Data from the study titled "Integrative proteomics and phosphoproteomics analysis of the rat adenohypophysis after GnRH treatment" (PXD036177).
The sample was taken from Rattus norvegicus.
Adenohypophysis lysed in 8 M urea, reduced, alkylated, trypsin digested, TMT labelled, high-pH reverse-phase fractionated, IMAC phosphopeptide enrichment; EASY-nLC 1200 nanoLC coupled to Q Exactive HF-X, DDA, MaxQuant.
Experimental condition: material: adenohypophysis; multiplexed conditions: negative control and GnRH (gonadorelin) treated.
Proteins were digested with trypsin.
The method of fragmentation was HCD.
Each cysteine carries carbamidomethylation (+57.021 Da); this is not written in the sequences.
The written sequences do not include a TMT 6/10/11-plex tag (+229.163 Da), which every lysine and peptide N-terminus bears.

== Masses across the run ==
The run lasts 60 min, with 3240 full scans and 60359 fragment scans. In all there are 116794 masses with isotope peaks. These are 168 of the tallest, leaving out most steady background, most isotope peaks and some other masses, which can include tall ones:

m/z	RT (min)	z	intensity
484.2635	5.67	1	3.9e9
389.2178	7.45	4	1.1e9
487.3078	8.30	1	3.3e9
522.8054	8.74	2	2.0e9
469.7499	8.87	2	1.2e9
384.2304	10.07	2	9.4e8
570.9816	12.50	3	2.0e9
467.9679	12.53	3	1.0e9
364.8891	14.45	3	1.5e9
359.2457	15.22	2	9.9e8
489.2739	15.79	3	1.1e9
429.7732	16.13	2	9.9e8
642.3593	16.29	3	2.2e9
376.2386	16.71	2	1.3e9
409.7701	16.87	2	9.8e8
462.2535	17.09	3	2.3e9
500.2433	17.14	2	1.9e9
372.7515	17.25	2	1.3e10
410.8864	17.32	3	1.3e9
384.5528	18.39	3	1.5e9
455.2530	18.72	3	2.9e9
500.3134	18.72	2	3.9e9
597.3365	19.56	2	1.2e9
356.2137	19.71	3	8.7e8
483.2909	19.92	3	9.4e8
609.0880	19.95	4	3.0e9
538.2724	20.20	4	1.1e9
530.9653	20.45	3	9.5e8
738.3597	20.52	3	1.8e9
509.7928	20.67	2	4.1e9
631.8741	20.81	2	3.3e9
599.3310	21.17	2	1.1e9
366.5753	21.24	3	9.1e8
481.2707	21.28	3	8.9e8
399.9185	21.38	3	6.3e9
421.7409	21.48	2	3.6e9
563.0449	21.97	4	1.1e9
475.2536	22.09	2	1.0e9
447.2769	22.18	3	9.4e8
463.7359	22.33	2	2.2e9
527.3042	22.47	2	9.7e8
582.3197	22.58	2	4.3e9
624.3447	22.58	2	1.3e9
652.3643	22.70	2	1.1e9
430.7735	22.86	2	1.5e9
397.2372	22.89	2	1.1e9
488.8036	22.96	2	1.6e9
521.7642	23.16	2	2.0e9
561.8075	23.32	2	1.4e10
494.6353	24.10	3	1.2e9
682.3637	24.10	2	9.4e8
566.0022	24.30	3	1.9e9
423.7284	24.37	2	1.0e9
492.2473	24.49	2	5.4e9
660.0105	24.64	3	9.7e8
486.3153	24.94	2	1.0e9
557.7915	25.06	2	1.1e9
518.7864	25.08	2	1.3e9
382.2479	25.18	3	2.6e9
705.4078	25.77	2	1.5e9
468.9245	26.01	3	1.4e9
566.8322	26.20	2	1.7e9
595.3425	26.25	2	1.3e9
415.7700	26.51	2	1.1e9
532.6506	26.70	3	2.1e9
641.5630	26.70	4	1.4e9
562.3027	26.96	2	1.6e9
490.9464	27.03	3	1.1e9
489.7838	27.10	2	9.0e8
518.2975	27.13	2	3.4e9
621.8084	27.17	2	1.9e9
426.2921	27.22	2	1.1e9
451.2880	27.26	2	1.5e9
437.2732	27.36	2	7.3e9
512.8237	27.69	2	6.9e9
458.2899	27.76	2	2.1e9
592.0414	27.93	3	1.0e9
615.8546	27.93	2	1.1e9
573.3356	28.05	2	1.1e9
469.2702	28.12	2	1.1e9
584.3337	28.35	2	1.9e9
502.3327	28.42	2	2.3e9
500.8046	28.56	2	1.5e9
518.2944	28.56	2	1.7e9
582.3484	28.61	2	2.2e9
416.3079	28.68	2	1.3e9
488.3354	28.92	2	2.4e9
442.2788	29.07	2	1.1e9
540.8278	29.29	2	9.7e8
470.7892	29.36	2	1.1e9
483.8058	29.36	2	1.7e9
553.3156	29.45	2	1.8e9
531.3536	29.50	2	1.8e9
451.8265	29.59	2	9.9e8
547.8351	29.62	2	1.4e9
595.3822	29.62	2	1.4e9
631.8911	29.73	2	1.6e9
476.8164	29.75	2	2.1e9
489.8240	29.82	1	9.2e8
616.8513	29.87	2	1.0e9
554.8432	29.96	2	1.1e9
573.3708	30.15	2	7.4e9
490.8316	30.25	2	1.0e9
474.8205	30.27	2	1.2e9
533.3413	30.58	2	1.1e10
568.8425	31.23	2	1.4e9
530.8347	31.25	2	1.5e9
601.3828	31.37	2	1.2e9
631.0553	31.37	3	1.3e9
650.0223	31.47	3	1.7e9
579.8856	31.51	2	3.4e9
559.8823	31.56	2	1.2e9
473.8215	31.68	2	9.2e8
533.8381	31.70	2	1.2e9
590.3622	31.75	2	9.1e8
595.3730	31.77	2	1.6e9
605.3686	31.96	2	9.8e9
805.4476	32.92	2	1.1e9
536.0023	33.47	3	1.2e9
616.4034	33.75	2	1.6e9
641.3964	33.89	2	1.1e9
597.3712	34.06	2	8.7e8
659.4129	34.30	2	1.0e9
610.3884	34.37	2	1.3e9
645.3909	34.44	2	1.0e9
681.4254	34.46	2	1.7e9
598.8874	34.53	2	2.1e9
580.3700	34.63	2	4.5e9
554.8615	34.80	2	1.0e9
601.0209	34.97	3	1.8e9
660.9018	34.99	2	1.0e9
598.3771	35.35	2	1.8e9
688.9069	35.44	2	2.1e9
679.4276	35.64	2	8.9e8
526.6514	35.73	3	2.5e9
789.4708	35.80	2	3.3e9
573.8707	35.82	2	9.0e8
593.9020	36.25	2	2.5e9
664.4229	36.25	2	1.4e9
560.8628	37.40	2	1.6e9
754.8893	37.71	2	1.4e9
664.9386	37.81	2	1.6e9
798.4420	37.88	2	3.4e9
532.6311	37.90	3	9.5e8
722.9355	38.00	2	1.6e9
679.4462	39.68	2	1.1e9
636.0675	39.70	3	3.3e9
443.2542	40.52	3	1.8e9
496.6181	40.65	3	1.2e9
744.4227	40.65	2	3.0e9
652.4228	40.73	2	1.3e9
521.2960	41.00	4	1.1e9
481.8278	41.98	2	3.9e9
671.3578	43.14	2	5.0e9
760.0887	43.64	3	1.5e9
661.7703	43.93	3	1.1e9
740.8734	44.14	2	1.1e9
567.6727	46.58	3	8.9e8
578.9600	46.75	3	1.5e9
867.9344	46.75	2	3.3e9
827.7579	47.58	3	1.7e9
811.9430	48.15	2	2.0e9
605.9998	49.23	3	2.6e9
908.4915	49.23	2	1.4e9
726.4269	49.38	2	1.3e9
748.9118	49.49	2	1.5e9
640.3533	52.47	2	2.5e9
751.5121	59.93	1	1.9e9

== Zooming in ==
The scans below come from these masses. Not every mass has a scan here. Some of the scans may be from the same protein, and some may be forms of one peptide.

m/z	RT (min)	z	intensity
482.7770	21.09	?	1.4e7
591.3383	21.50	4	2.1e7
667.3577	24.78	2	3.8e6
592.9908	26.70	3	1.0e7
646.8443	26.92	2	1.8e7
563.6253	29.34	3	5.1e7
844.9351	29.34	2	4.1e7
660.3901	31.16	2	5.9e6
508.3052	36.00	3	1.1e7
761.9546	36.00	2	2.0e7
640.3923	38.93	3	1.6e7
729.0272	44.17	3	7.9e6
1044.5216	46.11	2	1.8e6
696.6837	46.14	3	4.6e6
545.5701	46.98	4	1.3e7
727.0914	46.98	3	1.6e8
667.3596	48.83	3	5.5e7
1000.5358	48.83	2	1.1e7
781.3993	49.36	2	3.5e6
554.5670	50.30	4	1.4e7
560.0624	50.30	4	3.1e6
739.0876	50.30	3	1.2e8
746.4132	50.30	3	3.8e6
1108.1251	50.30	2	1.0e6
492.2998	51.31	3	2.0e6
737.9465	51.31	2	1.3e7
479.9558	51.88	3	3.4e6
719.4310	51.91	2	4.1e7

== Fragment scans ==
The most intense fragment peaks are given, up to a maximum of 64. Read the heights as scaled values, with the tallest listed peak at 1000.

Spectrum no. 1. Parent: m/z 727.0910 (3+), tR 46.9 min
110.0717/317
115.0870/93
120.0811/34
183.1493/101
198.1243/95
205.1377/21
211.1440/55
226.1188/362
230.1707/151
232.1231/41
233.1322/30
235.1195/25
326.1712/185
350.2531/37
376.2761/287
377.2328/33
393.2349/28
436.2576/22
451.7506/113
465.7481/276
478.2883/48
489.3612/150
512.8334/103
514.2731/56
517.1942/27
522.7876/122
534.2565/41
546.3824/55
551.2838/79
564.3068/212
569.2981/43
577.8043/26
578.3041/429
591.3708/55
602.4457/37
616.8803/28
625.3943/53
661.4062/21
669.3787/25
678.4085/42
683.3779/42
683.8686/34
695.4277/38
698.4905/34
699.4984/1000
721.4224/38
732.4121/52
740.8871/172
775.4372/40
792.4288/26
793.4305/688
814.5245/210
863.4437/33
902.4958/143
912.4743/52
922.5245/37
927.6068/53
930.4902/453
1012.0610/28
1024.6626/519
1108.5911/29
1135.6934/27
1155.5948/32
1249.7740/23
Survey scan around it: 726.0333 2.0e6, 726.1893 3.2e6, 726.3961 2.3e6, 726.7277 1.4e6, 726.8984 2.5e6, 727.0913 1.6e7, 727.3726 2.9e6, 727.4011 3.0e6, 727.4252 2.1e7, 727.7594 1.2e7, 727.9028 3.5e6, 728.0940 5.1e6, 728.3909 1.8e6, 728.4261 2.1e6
Best match: FTISDHPQPIDPLLK - 0.99
Peak assignments: Imm-H 110.07, Imm-F 120.08, PI-CO internal 183.15, PQ-CO internal 198.12, PI internal 211.14, PQ internal 226.12, whole tag 230.17, HP internal 235.12, PID internal 326.17, y4++ 350.25, y1 376.28, PQPI internal 436.26, b6++ 465.75, b2 478.29, y2 489.36, y7++ 512.83, b7++ 514.27, PQPID internal 551.28, b8-H2O++ 569.30, b8++ 578.30, b3 591.37, y3 602.45, y9-NH3++ 616.88, y9++ 625.39, b4 678.41, b10++ 683.38, y4 699.50, b11++ 740.89, b5 793.43, y5 814.52, b14++ 902.50, b6-H2O 912.47, y6 927.61, b6 930.49, y7 1024.66, y8-NH3 1135.69, b8 1155.59, y9 1249.77

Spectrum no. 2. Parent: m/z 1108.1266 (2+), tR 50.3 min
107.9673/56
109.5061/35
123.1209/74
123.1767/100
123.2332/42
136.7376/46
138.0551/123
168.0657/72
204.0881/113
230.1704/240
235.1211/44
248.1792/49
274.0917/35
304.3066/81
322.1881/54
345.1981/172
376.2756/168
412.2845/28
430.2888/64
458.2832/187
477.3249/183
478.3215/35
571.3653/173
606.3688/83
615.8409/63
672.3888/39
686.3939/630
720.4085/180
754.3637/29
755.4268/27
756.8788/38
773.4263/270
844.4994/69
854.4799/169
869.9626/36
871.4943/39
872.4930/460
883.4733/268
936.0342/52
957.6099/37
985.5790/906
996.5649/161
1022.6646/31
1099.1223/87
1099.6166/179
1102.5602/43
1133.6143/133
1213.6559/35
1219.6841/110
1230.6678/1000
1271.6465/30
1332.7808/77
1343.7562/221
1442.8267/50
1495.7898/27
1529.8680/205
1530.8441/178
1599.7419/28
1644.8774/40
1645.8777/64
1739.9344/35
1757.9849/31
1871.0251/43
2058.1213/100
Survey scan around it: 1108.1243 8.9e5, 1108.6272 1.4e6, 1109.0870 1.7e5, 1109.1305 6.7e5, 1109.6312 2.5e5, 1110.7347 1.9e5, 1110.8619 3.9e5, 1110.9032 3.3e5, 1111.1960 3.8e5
Best match: DLLDSVLPHLYNETK - 0.99
Peak assignments: whole tag 230.17, PH internal 235.12, b1 345.20, y1 376.28, a2 430.29, b2 458.28, y2 477.32, b3 571.37, y3 606.37, y8++ 615.84, y9++ 672.39, b4 686.39, y4 720.41, b5-H2O 755.43, b5 773.43, a6 844.50, b6-H2O 854.48, b13++ 869.96, b6 872.49, y5 883.47, y14++ 936.03, b7 985.58, y6 996.56, p-H2O++ 1099.12, p-NH3++ 1099.62, y7 1133.61, y8-NH3 1213.66, b9 1219.68, y8 1230.67, b10 1332.78, y9 1343.76, y10 1442.83, y11 1529.87, y12 1644.88, y12 isotope 1645.88, y13-H2O 1739.93, y13 1757.98, y14 1871.03

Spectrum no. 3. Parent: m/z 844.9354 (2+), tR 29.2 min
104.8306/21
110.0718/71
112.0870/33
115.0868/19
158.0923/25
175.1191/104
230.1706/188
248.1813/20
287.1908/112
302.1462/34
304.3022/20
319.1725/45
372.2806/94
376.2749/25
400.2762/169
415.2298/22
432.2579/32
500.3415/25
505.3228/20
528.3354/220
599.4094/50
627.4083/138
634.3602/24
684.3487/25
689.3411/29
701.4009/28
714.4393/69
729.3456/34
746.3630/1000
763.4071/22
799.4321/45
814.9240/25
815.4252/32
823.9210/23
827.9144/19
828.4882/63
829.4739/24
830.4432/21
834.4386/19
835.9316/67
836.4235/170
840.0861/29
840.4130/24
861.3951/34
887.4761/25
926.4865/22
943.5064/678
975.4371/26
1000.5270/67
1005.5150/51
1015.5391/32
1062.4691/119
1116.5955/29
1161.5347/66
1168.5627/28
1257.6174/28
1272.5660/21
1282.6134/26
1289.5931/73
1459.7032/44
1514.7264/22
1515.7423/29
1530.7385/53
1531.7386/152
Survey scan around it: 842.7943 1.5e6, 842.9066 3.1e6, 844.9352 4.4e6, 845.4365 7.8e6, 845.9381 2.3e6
Best match: GIQVSNDGPCLGSR - 0.99
Peak assignments: Imm-R-NH3 112.09, y1-NH3 158.09, y1 175.12, whole tag 230.17, b1 287.19, y3-NH3 302.15, y3 319.17, a2 372.28, b2 400.28, y4-NH3 415.23, y4 432.26, a3 500.34, b3 528.34, a4 599.41, b4 627.41, y6 689.34, b5 714.44, y7 746.36, b6 828.49, p-H2O++ 835.93, p-NH3++ 836.42, y8 861.40, b7-NH3 926.49, b7 943.51, y9 975.44, b8 1000.53, y10 1062.47, y11 1161.53, b10 1257.62, y12-NH3 1272.57, y12 1289.59

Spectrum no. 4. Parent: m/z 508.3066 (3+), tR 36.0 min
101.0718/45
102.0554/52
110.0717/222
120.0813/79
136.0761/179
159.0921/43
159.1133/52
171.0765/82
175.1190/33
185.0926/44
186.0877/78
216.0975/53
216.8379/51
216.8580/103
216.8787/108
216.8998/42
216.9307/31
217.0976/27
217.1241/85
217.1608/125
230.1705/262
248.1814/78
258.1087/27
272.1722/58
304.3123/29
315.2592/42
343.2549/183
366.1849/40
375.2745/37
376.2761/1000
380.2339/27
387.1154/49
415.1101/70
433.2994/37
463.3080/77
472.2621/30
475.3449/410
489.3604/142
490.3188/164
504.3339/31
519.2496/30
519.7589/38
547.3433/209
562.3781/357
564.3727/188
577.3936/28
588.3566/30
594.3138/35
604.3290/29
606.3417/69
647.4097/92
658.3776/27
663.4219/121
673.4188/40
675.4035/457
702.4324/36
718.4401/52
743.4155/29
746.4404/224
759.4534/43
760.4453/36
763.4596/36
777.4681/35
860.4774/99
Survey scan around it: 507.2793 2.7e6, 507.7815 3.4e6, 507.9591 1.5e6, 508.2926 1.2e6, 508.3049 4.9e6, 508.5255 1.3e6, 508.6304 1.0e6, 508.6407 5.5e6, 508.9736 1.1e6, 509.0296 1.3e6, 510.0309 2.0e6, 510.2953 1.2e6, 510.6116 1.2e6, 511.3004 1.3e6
Best match: IFGQANTSVK - 0.99
Peak assignments: Imm-Q 101.07, Imm-F 120.08, GQ internal 186.09, NT internal 216.10, whole tag 230.17, a1 315.26, b1 343.25, y1 376.28, y5-H2O++ 380.23, y2 475.34, b2 490.32, b3 547.34, y3 562.38, a4 647.41, b4-NH3 658.38, y4 663.42, b4 675.40, b5 746.44, y5-H2O 759.45, y5-NH3 760.45, y5 777.47, b6 860.48

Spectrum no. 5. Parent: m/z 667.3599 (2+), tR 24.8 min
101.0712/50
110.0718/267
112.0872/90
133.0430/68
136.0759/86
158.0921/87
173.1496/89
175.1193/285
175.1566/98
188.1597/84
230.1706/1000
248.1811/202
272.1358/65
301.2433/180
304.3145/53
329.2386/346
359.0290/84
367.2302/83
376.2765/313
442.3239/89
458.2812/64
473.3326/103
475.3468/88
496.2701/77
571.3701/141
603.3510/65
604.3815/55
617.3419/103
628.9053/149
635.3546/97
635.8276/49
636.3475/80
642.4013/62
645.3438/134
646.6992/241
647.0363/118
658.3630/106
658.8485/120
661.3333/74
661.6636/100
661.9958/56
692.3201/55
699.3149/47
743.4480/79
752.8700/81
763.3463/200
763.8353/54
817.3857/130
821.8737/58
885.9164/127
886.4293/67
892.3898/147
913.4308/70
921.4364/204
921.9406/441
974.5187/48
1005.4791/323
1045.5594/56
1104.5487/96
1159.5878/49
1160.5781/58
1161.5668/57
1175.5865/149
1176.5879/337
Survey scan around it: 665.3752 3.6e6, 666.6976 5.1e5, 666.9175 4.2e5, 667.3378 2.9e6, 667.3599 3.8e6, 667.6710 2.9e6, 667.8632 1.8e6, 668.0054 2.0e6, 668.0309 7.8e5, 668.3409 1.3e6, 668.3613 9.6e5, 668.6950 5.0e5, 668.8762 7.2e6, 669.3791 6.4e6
Best match: VLEATACAGGR - 0.99
Peak assignments: Imm-R-NH3 112.09, Imm-C(cam) 133.04, y1-NH3 158.09, y1 175.12, whole tag 230.17, y3-NH3 272.14, a1 301.24, b1 329.24, b2 442.32, b3 571.37, b4 642.40, p-H2O++ 658.36, p-NH3++ 658.85, y7 692.32, b5 743.45, y8 763.35, y9 892.39, b7 974.52, y10 1005.48, b8 1045.56, b10 1159.59

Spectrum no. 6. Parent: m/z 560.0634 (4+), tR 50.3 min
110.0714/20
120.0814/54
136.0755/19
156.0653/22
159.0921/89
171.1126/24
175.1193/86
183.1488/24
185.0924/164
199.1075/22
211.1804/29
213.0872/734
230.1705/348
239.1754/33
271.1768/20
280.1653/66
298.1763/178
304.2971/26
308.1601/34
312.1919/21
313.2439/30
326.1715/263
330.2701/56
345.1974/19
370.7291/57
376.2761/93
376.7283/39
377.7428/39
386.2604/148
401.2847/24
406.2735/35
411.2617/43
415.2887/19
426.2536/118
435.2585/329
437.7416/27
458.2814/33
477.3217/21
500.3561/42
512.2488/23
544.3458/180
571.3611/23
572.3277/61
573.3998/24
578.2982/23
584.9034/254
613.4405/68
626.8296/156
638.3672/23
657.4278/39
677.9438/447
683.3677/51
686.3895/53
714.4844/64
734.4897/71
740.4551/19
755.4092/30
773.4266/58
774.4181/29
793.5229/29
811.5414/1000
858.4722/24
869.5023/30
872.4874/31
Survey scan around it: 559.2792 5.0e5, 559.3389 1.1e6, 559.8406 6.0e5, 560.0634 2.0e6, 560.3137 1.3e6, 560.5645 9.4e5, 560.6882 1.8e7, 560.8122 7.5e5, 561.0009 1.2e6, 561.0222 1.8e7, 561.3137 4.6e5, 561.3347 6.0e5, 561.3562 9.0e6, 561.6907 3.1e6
Best match: DLLDSVLPHLYNETK + a sodium ion in place of a proton (+21.982 Da) (site open) - 0.40
Peak assignments: Imm-H 110.07, Imm-Y 136.08, whole tag 230.17, b1 345.20, y1 376.28, b2 458.28, y2 477.32, b3 571.36, y7++ 578.30, y8++ 626.83, y9++ 683.37, b4 686.39, b5-H2O 755.41, b5 773.43, b6 872.49

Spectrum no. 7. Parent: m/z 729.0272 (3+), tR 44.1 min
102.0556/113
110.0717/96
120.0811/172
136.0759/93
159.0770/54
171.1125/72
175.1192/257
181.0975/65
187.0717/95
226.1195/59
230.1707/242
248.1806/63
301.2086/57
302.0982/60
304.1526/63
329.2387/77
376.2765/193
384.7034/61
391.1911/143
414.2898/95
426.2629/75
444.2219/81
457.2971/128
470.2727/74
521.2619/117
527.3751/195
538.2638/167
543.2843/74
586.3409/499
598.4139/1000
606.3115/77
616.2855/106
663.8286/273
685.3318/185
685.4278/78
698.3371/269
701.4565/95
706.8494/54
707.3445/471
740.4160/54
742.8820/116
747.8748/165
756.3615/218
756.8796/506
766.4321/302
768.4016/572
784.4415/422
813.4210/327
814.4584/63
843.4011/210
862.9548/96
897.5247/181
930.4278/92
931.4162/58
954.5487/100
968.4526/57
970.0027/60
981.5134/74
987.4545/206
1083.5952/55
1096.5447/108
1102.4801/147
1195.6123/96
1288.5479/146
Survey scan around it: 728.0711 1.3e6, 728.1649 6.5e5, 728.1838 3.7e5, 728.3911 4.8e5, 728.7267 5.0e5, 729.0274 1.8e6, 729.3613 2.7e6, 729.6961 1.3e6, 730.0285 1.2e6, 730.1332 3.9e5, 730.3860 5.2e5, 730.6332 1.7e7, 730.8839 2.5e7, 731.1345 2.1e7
Best match: VQEPTLGEDGSSAFFSER - 0.99
Peak assignments: Imm-E 102.06, Imm-F 120.08, y1 175.12, whole tag 230.17, GED internal 302.10, b1 329.24, y3 391.19, b2 457.30, y4 538.26, b3 586.34, y5 685.33, y6 756.36, b5-H2O 766.43, b5 784.44, y7 843.40, b6 897.52, y8 930.43, b7 954.55, y9 987.45, b8 1083.60, y10 1102.48, y12 1288.55

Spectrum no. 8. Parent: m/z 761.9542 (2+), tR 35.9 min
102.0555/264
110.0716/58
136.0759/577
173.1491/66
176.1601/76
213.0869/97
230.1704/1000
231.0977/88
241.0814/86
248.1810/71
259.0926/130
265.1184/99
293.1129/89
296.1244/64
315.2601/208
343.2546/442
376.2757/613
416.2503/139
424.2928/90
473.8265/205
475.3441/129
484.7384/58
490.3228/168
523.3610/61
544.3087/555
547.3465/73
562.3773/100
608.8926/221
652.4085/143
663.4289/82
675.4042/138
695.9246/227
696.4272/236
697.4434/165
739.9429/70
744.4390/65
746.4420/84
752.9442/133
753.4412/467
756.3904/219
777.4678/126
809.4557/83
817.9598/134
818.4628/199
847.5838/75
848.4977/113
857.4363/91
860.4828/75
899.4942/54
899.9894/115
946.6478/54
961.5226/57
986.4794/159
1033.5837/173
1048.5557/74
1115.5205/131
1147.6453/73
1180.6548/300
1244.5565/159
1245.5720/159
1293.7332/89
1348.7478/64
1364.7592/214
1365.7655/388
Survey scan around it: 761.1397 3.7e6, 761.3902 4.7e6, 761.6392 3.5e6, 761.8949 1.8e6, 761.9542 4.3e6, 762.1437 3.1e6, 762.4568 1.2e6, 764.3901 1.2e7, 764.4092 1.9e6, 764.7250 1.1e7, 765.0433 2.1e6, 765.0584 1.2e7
Same neutral mass as scan 4, in a different charge state and at about the same time. Recurring here: scan 4's b4, b5, b6, y1, y2, y3, y4 and y5.
Best match: IFGQANTSVK - 0.99
Peak assignments: whole tag 230.17, a1 315.26, b1 343.25, y1 376.28, y2 475.34, b2 490.32, b3 547.35, y3 562.38, y4 663.43, b4 675.40, b5 746.44, p-H2O++ 752.94, p-NH3++ 753.44, y5 777.47, y6 848.50, b6 860.48, b7 961.52, y8 1033.58, b8 1048.56, y9 1180.65
Further peaks fit a co-eluting peptide: WQPDTEEEYEDSSGNVVNKK/4 at m/z 761.14, with b2 544.31, b4 756.39, b5 857.44, y4 946.65, b6 986.48, b7 1115.52, b8 1244.56

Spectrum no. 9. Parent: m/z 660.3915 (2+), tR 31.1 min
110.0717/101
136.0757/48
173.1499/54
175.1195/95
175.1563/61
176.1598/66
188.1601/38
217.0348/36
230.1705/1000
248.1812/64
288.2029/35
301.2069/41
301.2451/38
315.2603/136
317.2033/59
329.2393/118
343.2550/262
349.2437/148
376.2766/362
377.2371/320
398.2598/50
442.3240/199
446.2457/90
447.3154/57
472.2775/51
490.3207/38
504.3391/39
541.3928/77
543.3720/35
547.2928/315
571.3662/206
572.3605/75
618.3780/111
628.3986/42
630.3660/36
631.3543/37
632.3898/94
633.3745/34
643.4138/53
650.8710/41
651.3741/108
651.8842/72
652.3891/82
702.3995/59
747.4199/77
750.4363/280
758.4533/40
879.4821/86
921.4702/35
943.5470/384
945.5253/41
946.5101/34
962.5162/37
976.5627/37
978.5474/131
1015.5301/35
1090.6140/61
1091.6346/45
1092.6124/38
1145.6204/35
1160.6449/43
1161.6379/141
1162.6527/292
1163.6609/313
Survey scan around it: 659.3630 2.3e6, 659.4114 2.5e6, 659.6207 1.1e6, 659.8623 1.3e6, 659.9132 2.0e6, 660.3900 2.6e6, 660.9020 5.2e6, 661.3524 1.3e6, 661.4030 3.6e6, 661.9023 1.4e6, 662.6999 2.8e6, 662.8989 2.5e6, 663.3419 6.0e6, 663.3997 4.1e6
Best match: FPVEGGQK - 0.95
Peak assignments: whole tag 230.17, a1 349.24, y1 376.28, b1 377.24, y7++ 472.28, y2 504.34, y4 618.38, p-H2O++ 651.37, p-NH3++ 651.88, p-NH3++ isotope 652.39, b4 702.40, y5 747.42, y7 943.55

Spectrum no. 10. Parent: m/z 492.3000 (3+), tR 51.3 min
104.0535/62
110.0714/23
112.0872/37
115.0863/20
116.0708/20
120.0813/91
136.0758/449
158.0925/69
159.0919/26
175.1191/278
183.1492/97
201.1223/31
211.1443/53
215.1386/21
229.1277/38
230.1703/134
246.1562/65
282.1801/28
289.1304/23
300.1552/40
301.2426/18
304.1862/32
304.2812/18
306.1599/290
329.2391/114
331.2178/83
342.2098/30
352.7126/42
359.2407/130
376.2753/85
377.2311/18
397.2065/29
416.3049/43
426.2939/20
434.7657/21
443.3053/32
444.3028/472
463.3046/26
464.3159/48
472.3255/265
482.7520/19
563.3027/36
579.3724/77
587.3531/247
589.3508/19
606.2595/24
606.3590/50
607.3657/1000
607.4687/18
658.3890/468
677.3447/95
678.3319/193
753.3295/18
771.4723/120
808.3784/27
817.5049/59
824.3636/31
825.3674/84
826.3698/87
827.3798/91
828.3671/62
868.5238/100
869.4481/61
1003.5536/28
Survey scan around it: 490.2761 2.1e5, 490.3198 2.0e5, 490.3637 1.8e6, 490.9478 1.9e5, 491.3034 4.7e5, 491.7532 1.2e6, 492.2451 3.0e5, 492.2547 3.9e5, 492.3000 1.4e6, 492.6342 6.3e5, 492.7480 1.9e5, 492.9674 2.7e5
Best match: TIYPLADLLAR - 0.99
Peak assignments: Imm-R-NH3 112.09, Imm-Y 136.08, y1-NH3 158.09, y1 175.12, PL-CO internal 183.15, PL internal 211.14, y2-NH3 229.13, whole tag 230.17, y2 246.16, PLA internal 282.18, LAD internal 300.16, b1 331.22, y3-NH3 342.21, y3 359.24, y7-H2O++ 377.23, PLAD internal 397.21, a2 416.30, b2-H2O 426.29, y8++ 434.77, b2 444.30, y4 472.33, a3 579.37, y5 587.35, b3-H2O 589.35, b3 607.37, y6 658.39, y7 771.47, b5 817.50, y8 868.52

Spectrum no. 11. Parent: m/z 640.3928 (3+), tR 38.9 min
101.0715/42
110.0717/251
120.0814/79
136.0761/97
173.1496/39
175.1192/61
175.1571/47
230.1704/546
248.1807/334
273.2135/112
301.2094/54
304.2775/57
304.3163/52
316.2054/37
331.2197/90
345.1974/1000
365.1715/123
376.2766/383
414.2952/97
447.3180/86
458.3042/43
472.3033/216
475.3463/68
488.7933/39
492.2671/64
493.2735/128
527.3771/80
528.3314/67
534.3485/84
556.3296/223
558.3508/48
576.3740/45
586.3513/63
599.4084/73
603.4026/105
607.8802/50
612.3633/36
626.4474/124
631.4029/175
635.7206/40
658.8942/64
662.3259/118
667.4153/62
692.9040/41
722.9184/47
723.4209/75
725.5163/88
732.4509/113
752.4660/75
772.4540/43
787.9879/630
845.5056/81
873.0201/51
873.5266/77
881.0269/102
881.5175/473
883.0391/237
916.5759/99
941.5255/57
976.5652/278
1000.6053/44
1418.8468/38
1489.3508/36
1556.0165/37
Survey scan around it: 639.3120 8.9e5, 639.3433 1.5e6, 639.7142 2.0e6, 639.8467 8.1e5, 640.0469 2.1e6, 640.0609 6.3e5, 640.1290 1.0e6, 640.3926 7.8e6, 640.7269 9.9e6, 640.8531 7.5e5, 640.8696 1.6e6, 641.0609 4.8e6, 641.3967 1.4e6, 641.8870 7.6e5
Best match: N(deam)AGLKPFEQVK - 0.99
Peak assignments: Imm-Q 101.07, Imm-F 120.08, whole tag 230.17, b1 345.20, y1 376.28, b5++ 472.30, y2 475.35, y6++ 488.79, b4 586.35, AGLK internal 599.41, y3 603.40, b8++ 658.89, y7++ 667.42, b9++ 722.92, b9++ isotope 723.42, y4 732.45, y9++ 752.47, b10++ 772.45, y10++ 787.99, y6 976.57

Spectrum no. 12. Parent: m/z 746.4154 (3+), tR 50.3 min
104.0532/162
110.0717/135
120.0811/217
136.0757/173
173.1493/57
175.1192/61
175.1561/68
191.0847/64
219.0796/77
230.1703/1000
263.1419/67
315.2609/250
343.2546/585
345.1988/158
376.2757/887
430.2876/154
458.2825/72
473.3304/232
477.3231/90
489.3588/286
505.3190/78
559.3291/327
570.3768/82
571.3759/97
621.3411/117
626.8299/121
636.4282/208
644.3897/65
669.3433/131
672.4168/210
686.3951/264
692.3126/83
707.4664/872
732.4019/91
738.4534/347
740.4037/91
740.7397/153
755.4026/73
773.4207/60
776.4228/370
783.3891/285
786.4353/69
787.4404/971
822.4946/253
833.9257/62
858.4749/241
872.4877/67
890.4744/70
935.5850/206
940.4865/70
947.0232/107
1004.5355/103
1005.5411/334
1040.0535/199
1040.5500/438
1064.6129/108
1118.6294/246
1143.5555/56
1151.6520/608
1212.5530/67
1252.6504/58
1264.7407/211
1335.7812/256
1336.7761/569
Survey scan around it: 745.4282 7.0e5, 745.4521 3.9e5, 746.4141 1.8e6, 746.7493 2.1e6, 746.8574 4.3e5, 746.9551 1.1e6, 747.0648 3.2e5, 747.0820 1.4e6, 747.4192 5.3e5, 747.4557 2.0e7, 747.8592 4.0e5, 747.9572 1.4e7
Compared with scan 2, the neutral mass is about 21.99 Da heavier. Shared peaks include that scan's b1, b2, b3, b4, b5, b6, y1 and y2. Shifted by that mass, divided by the ion's charge: that scan's y8 to 1252.65, y8++ to 626.83, y14++ to 947.02.
Best match: DLLDSVLPHLYNETK plus a sodium ion in place of a proton (+21.982 Da), site not determined - 0.90
Peak assignments: Imm-H 110.07, Imm-Y 136.08, whole tag 230.17, b1 345.20, y1 376.28, a2 430.29, b2 458.28, y2 477.32, b3 571.38, y8++ 626.83, b4 686.40, p-H2O+++ 740.40, p-NH3+++ 740.74, b5-H2O 755.40, b5 773.42, y11++ 776.42, y12++ 833.93, b6 872.49, y13++ 890.47, y14++ 947.02, b8-H2O 1064.61, y8 1252.65

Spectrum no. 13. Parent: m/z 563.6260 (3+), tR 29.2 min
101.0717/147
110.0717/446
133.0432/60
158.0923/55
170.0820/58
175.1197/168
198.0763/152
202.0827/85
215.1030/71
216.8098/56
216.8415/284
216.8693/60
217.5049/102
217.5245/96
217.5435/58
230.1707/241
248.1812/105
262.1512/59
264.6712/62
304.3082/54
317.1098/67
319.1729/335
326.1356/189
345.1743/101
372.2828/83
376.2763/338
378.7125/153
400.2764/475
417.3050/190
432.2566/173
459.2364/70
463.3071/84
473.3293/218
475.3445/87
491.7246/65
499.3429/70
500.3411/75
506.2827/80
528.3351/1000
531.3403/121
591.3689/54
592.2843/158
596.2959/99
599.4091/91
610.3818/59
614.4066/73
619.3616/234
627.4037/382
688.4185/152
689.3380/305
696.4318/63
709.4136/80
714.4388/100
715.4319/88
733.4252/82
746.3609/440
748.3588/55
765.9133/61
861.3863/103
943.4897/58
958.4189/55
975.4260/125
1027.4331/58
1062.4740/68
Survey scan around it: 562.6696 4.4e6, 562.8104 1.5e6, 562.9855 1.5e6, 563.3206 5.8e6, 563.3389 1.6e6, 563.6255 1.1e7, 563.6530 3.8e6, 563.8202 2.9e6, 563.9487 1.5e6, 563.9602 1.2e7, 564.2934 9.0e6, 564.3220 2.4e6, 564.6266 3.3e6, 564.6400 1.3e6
The same neutral mass as scan 3, at another charge and at about the same time. The peaks in common include that scan's y1, y3, y4, y6, y7, y8, y9 and y10.
Best match: GIQVSNDGPCLGSR - 0.99
Peak assignments: Imm-Q 101.07, Imm-C(cam) 133.04, y1-NH3 158.09, y1 175.12, SN internal 202.08, whole tag 230.17, y2 262.15, SND internal 317.11, y3 319.17, y6++ 345.17, a2 372.28, b2 400.28, y4 432.26, a3 500.34, b3 528.34, y5 592.28, a4 599.41, b4-NH3 610.38, b4 627.40, y6 689.34, b5-H2O 696.43, b5 714.44, y7 746.36, y8 861.39, y9-NH3 958.42, y9 975.43, y10 1062.47

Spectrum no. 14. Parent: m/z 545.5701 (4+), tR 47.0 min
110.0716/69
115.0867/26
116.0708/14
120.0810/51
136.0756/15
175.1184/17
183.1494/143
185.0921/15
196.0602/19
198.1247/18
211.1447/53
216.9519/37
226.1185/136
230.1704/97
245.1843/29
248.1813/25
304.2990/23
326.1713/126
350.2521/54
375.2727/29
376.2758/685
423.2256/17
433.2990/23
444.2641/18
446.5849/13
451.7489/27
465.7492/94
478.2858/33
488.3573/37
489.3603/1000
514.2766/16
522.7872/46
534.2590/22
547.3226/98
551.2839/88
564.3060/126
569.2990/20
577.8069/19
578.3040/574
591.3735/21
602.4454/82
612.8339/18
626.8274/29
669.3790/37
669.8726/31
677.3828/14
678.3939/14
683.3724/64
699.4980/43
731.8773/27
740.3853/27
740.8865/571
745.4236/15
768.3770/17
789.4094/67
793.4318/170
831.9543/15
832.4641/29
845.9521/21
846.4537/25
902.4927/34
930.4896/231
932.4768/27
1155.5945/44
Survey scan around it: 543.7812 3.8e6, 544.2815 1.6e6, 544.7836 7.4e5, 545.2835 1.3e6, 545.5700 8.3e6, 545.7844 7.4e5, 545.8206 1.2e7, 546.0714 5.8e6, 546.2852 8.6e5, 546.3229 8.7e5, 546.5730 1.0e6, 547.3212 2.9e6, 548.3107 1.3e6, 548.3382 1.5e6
Same neutral mass as scan 1, in a different charge state and at about the same time. Shared peaks include that scan's b10++, b11++, b14++, y1, y2, y3, y4 and y4++.
Best match: FTISDHPQPIDPLLK - 0.99
Peak assignments: Imm-H 110.07, Imm-F 120.08, PI-CO internal 183.15, PQ-CO internal 198.12, PI internal 211.14, PQ internal 226.12, whole tag 230.17, y2++ 245.18, PID internal 326.17, y4++ 350.25, y1 376.28, PIDP internal 423.23, b6++ 465.75, b2 478.29, y2 489.36, b7++ 514.28, PQPID internal 551.28, b8-H2O++ 569.30, b8++ 578.30, b3 591.37, y3 602.45, b9++ 626.83, b4 678.39, b10++ 683.37, y4 699.50, b11-H2O++ 731.88, b11++ 740.89, b12++ 789.41, b5 793.43, b13++ 845.95, b13++ isotope 846.45, b14++ 902.49, b6 930.49, b8 1155.59

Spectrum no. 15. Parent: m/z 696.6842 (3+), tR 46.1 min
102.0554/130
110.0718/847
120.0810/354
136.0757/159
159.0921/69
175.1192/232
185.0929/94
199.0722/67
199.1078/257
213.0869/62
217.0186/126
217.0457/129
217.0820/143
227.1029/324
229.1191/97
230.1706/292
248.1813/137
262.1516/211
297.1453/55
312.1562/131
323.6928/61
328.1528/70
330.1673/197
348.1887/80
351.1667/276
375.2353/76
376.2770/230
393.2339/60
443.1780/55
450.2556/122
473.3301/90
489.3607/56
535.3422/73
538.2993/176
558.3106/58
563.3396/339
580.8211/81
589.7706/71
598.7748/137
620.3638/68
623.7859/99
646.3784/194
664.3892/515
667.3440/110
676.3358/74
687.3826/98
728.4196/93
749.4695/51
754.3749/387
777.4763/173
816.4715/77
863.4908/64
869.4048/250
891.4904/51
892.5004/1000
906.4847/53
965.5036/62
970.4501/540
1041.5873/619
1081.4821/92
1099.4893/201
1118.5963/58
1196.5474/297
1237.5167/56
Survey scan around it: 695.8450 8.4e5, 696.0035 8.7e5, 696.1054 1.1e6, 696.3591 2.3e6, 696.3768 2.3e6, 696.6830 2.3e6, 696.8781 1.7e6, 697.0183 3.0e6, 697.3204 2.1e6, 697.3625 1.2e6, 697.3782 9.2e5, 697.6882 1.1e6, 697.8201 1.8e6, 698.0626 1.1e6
Best match: YGLTLDPETDSEYLSR - 0.99
Peak assignments: Imm-E 102.06, Imm-Y 136.08, y1 175.12, DP-CO internal 185.09, TD-H2O internal 199.07, PE-CO internal 199.11, DP internal 213.09, TD internal 217.08, PE internal 227.10, LD internal 229.12, whole tag 230.17, y2 262.15, TLD-H2O internal 312.16, PET internal 328.15, TLD internal 330.17, y3 375.24, b1 393.23, DPET internal 443.18, b2 450.26, a3 535.34, y4 538.30, b3 563.34, y10-H2O++ 589.77, y10++ 598.77, b4-H2O 646.38, b4 664.39, y5 667.34, y6 754.37, b5 777.48, y7 869.40, b6 892.50, y8 970.45, y9-H2O 1081.48, y9 1099.49, b8 1118.60, y10 1196.55

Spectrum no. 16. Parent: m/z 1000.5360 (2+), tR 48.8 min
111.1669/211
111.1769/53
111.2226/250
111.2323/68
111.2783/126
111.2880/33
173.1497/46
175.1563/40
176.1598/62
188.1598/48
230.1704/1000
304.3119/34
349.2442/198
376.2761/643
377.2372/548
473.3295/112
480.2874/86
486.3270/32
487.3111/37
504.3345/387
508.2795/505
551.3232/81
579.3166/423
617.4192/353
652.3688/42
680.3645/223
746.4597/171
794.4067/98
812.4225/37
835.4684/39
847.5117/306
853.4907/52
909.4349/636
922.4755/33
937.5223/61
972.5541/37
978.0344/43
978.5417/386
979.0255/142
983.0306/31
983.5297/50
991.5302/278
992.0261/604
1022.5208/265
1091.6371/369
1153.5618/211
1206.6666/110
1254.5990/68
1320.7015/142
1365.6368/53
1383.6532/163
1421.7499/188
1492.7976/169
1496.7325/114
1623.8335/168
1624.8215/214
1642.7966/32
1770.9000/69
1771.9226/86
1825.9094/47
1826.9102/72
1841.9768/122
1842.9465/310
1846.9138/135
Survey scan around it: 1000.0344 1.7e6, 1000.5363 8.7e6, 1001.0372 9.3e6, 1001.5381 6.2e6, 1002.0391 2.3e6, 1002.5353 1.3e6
Best match: FMATNDLMTELQK - 0.99
Peak assignments: whole tag 230.17, a1 349.24, y1 376.28, b1 377.24, a2 480.29, y2-H2O 486.33, y2-NH3 487.31, y2 504.33, b2 508.28, a3 551.32, b3 579.32, y3 617.42, a4 652.37, b4 680.36, y4 746.46, b5 794.41, y12++ 812.42, y5 847.51, b6 909.43, y6 978.54, p-H2O++ 991.53, p-NH3++ 992.03, b7 1022.52, y7 1091.64, b8 1153.56, y8 1206.67, b9 1254.60, y9 1320.70, b10-H2O 1365.64, b10 1383.65, y10 1421.75, y11 1492.80, b11 1496.73, y12 1623.83

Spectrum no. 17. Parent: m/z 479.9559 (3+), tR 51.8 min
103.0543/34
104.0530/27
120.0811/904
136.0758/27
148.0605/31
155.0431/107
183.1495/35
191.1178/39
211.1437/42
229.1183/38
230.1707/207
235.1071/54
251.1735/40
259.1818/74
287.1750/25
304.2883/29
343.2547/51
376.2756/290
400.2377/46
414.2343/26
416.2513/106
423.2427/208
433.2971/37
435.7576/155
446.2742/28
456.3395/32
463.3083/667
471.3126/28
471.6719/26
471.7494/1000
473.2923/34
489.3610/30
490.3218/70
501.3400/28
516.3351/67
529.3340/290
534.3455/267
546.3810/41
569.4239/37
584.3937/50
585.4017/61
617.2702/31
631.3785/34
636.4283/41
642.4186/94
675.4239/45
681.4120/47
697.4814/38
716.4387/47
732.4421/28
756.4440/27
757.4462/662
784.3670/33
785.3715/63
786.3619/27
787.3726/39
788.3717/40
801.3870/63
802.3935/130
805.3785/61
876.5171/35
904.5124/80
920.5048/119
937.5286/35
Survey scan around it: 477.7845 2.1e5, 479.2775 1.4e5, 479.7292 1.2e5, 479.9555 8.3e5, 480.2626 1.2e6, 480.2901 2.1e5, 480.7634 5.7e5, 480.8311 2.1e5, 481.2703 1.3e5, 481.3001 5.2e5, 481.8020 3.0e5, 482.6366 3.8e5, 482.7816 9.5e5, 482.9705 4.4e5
Best match: WLLDFASK - 0.99
Peak assignments: Imm-F 120.08, LD internal 229.12, whole tag 230.17, y1 376.28, b1 416.25, y2 463.31, a2 501.34, y3-H2O 516.34, b2 529.33, y3 534.35, b3 642.42, y4 681.41, b4 757.45, a5 876.52, b5 904.51

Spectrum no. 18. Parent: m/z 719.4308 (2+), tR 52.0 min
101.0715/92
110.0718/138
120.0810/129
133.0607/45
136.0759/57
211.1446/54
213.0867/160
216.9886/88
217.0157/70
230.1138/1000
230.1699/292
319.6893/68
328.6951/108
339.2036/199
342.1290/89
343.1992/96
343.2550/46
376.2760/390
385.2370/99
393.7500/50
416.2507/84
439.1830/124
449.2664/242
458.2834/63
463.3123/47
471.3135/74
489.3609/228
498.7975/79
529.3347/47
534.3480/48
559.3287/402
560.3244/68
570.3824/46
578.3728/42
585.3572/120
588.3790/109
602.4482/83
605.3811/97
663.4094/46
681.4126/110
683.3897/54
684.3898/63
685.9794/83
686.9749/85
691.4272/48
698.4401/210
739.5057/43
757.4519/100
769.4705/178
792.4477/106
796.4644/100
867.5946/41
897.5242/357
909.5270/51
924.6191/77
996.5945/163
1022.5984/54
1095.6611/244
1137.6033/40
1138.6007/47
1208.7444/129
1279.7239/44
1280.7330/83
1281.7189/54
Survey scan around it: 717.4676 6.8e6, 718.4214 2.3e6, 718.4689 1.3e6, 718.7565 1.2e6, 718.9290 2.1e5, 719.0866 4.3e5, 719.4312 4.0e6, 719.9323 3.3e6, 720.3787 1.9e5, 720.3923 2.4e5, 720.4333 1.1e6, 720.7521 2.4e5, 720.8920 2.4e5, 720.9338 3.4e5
Same neutral mass as scan 17, in a different charge state and at about the same time. Shared peaks include scan 17's b1, b2, b4, y1, y2, y3 and y4.
Best match: WLLDFASK - 0.90
Peak assignments: Imm-F 120.08, whole tag 230.17, y1 376.28, b1 416.25, y2 463.31, b2 529.33, y3 534.35, y4-H2O 663.41, y4 681.41, b4 757.45, y6 909.53, y7 1022.60
Further peaks fit a co-eluting peptide: GLAPDLPEDLYHLIK/3 at m/z 718.09, with b3 471.31, y2 489.36, y3 602.45, b5 683.39, y4 739.51, b9 1137.60

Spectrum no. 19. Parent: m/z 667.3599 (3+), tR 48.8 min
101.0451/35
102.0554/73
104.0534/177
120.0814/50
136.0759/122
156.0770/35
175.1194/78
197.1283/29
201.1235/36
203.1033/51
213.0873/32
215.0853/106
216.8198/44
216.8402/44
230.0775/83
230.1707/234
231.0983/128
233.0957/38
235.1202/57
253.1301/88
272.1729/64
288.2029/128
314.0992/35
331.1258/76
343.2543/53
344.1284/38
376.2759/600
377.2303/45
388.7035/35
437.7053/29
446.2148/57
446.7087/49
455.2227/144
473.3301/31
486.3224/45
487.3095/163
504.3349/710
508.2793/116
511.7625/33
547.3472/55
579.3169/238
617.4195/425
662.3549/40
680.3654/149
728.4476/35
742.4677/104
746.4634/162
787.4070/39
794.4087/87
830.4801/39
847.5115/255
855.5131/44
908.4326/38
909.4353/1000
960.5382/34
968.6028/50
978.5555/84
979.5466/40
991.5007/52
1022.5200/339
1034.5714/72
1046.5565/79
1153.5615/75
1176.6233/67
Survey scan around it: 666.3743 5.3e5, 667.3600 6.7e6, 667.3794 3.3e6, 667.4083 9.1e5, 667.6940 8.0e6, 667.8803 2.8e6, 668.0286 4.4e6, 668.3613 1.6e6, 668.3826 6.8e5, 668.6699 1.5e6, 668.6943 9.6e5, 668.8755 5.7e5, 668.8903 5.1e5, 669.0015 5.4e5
Same neutral mass as scan 16, at another charge and at about the same time. Shared peaks include that scan's b7, b8, y1, y2, y3, y4, y5 and y6.
Best match: FMATNDLMTELQK - 0.99
Peak assignments: Imm-E 102.06, Imm-M 104.05, Imm-F 120.08, TE-CO internal 203.10, TE-H2O internal 213.09, MT-H2O internal 215.09, ND internal 230.08, whole tag 230.17, TE internal 231.10, MT internal 233.10, TND internal 331.13, y1 376.28, y2-H2O 486.32, y2-NH3 487.31, y2 504.33, b2 508.28, b3 579.32, y3 617.42, b4-H2O 662.35, b4 680.37, y4-H2O 728.45, y4 746.46, b5 794.41, y5-NH3 830.48, y5 847.51, b6 909.44, y6-H2O 960.54, y6 978.56, b7 1022.52, b8 1153.56

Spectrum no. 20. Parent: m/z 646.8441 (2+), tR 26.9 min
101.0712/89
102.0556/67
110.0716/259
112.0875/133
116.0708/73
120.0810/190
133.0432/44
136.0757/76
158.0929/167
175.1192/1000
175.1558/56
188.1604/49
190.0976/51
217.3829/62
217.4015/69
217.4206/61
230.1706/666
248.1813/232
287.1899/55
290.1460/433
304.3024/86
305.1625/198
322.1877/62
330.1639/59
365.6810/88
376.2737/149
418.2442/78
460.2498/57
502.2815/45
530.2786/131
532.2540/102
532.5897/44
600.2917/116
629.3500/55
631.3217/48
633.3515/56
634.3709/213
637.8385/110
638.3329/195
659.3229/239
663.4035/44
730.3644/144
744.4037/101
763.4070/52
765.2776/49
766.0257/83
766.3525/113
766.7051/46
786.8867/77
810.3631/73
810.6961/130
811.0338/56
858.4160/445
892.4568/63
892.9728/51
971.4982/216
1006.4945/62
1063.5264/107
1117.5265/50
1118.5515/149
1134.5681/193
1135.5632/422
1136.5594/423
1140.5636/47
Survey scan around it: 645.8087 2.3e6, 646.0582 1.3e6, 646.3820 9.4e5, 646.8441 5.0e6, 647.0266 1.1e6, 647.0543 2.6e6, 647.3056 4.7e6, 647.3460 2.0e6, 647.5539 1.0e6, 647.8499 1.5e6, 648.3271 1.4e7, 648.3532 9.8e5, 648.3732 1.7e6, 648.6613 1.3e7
Best match: GNEEAQIFR - 0.99
Peak assignments: Imm-Q 101.07, Imm-E 102.06, Imm-R-NH3 112.09, Imm-F 120.08, y1-NH3 158.09, y1 175.12, whole tag 230.17, b1 287.19, y2-NH3 305.16, y2 322.19, y3-NH3 418.24, a3 502.28, b3 530.28, a4 631.32, y5 634.37, p-H2O++ 637.84, p-NH3++ 638.33, b4 659.32, b5 730.36, y6 763.41, b6 858.42, y7 892.46, b7 971.50, y8 1006.49, b8 1118.55

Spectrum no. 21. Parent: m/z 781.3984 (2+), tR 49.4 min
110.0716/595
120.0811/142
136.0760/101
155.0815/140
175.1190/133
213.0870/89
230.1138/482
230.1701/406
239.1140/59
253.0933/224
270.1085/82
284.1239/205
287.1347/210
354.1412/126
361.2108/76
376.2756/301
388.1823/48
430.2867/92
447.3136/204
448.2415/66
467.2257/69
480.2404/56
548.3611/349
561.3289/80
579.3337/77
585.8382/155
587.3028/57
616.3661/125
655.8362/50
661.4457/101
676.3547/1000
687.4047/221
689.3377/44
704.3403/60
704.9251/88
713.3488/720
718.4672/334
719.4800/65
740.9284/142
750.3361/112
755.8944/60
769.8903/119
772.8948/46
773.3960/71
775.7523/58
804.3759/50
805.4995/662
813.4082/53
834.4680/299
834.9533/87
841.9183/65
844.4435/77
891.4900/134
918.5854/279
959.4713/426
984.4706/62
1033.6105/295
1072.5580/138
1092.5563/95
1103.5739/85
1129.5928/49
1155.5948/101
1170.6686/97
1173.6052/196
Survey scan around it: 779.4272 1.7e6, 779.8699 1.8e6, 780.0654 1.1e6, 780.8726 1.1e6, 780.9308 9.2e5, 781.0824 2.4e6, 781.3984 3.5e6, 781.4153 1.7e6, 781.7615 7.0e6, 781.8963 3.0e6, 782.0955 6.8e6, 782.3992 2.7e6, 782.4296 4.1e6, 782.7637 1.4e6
Best match: SIWAFGPDATGPN - 0.99
Peak assignments: Imm-F 120.08, y2-NH3 213.09, y2 230.11, whole tag 230.17, y3-NH3 270.11, y3 287.13, y4 388.18, b2 430.29, b3 616.37, b4 687.40, b5 834.47, b6 891.49, b8 1103.57

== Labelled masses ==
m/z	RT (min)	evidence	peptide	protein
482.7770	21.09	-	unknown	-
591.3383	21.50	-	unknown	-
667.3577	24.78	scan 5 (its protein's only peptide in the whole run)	VLEATACAGGR	Paox (rests on one peptide)
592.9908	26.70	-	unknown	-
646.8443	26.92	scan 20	GNEEAQIFR	Eftud2
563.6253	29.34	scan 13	GIQVSNDGPCLGSR	Acsl1
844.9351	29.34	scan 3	GIQVSNDGPCLGSR	Acsl1
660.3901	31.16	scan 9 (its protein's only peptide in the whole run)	FPVEGGQK	Sh3pxd2b (rests on one peptide)
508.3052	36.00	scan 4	IFGQANTSVK	Acsl1
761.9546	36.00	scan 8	IFGQANTSVK	Acsl1
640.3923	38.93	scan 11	N(deam)AGLKPFEQVK	Acsl1
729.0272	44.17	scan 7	VQEPTLGEDGSSAFFSER	Svil
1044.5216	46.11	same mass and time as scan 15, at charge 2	YGLTLDPETDSEYLSR	Svil
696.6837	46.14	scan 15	YGLTLDPETDSEYLSR	Svil
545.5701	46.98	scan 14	FTISDHPQPIDPLLK	Cand1
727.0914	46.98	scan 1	FTISDHPQPIDPLLK	Cand1
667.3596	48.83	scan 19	FMATNDLMTELQK	Cand1
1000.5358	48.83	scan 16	FMATNDLMTELQK	Cand1
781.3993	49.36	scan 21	SIWAFGPDATGPN	Eftud2
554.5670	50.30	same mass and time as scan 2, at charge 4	DLLDSVLPHLYNETK	Cand1
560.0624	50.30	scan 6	DLLDSVLPHLYNETK plus a sodium ion in place of a proton (+21.982 Da), site not determined (only a guess)	Cand1, if the peptide is right
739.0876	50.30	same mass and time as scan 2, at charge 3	DLLDSVLPHLYNETK	Cand1
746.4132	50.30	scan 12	DLLDSVLPHLYNETK plus a sodium ion in place of a proton (+21.982 Da), site not determined	Cand1
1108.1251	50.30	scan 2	DLLDSVLPHLYNETK	Cand1
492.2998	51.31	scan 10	TIYPLADLLAR	Svil
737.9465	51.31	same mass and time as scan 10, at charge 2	TIYPLADLLAR	Svil
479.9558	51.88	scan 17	WLLDFASK	Acsl1
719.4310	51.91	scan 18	WLLDFASK	Acsl1

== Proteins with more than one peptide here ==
- Scans 1, 2, 12, 14, 16 and 19: 3 peptides of Cullin-associated NEDD8-dissociated protein 1 (Cand1, P97536). These scans cover residues 24-36, 991-1005 and 1043-1057 of its 1230 residues. Scan 6 may belong here too.
- Scans 3, 4, 8, 11, 13, 17 and 18: 4 peptides of Long-chain-fatty-acid--CoA ligase 1 (Acsl1, P18163). These scans cover residues 100-113, 378-387, 389-396 and 645-655 of its 699 residues.
- Scans 7, 10 and 15: 3 peptides of Supervillin (Svil, A0A8I6GFU3). These scans cover residues 201-216, 286-303 and 2193-2203 of its 2252 residues.
- Scans 20 and 21: 2 peptides of 116 kDa U5 small nuclear ribonucleoprotein component (Eftud2, F1LM66). These scans cover residues 567-575 and 728-740 of its 969 residues.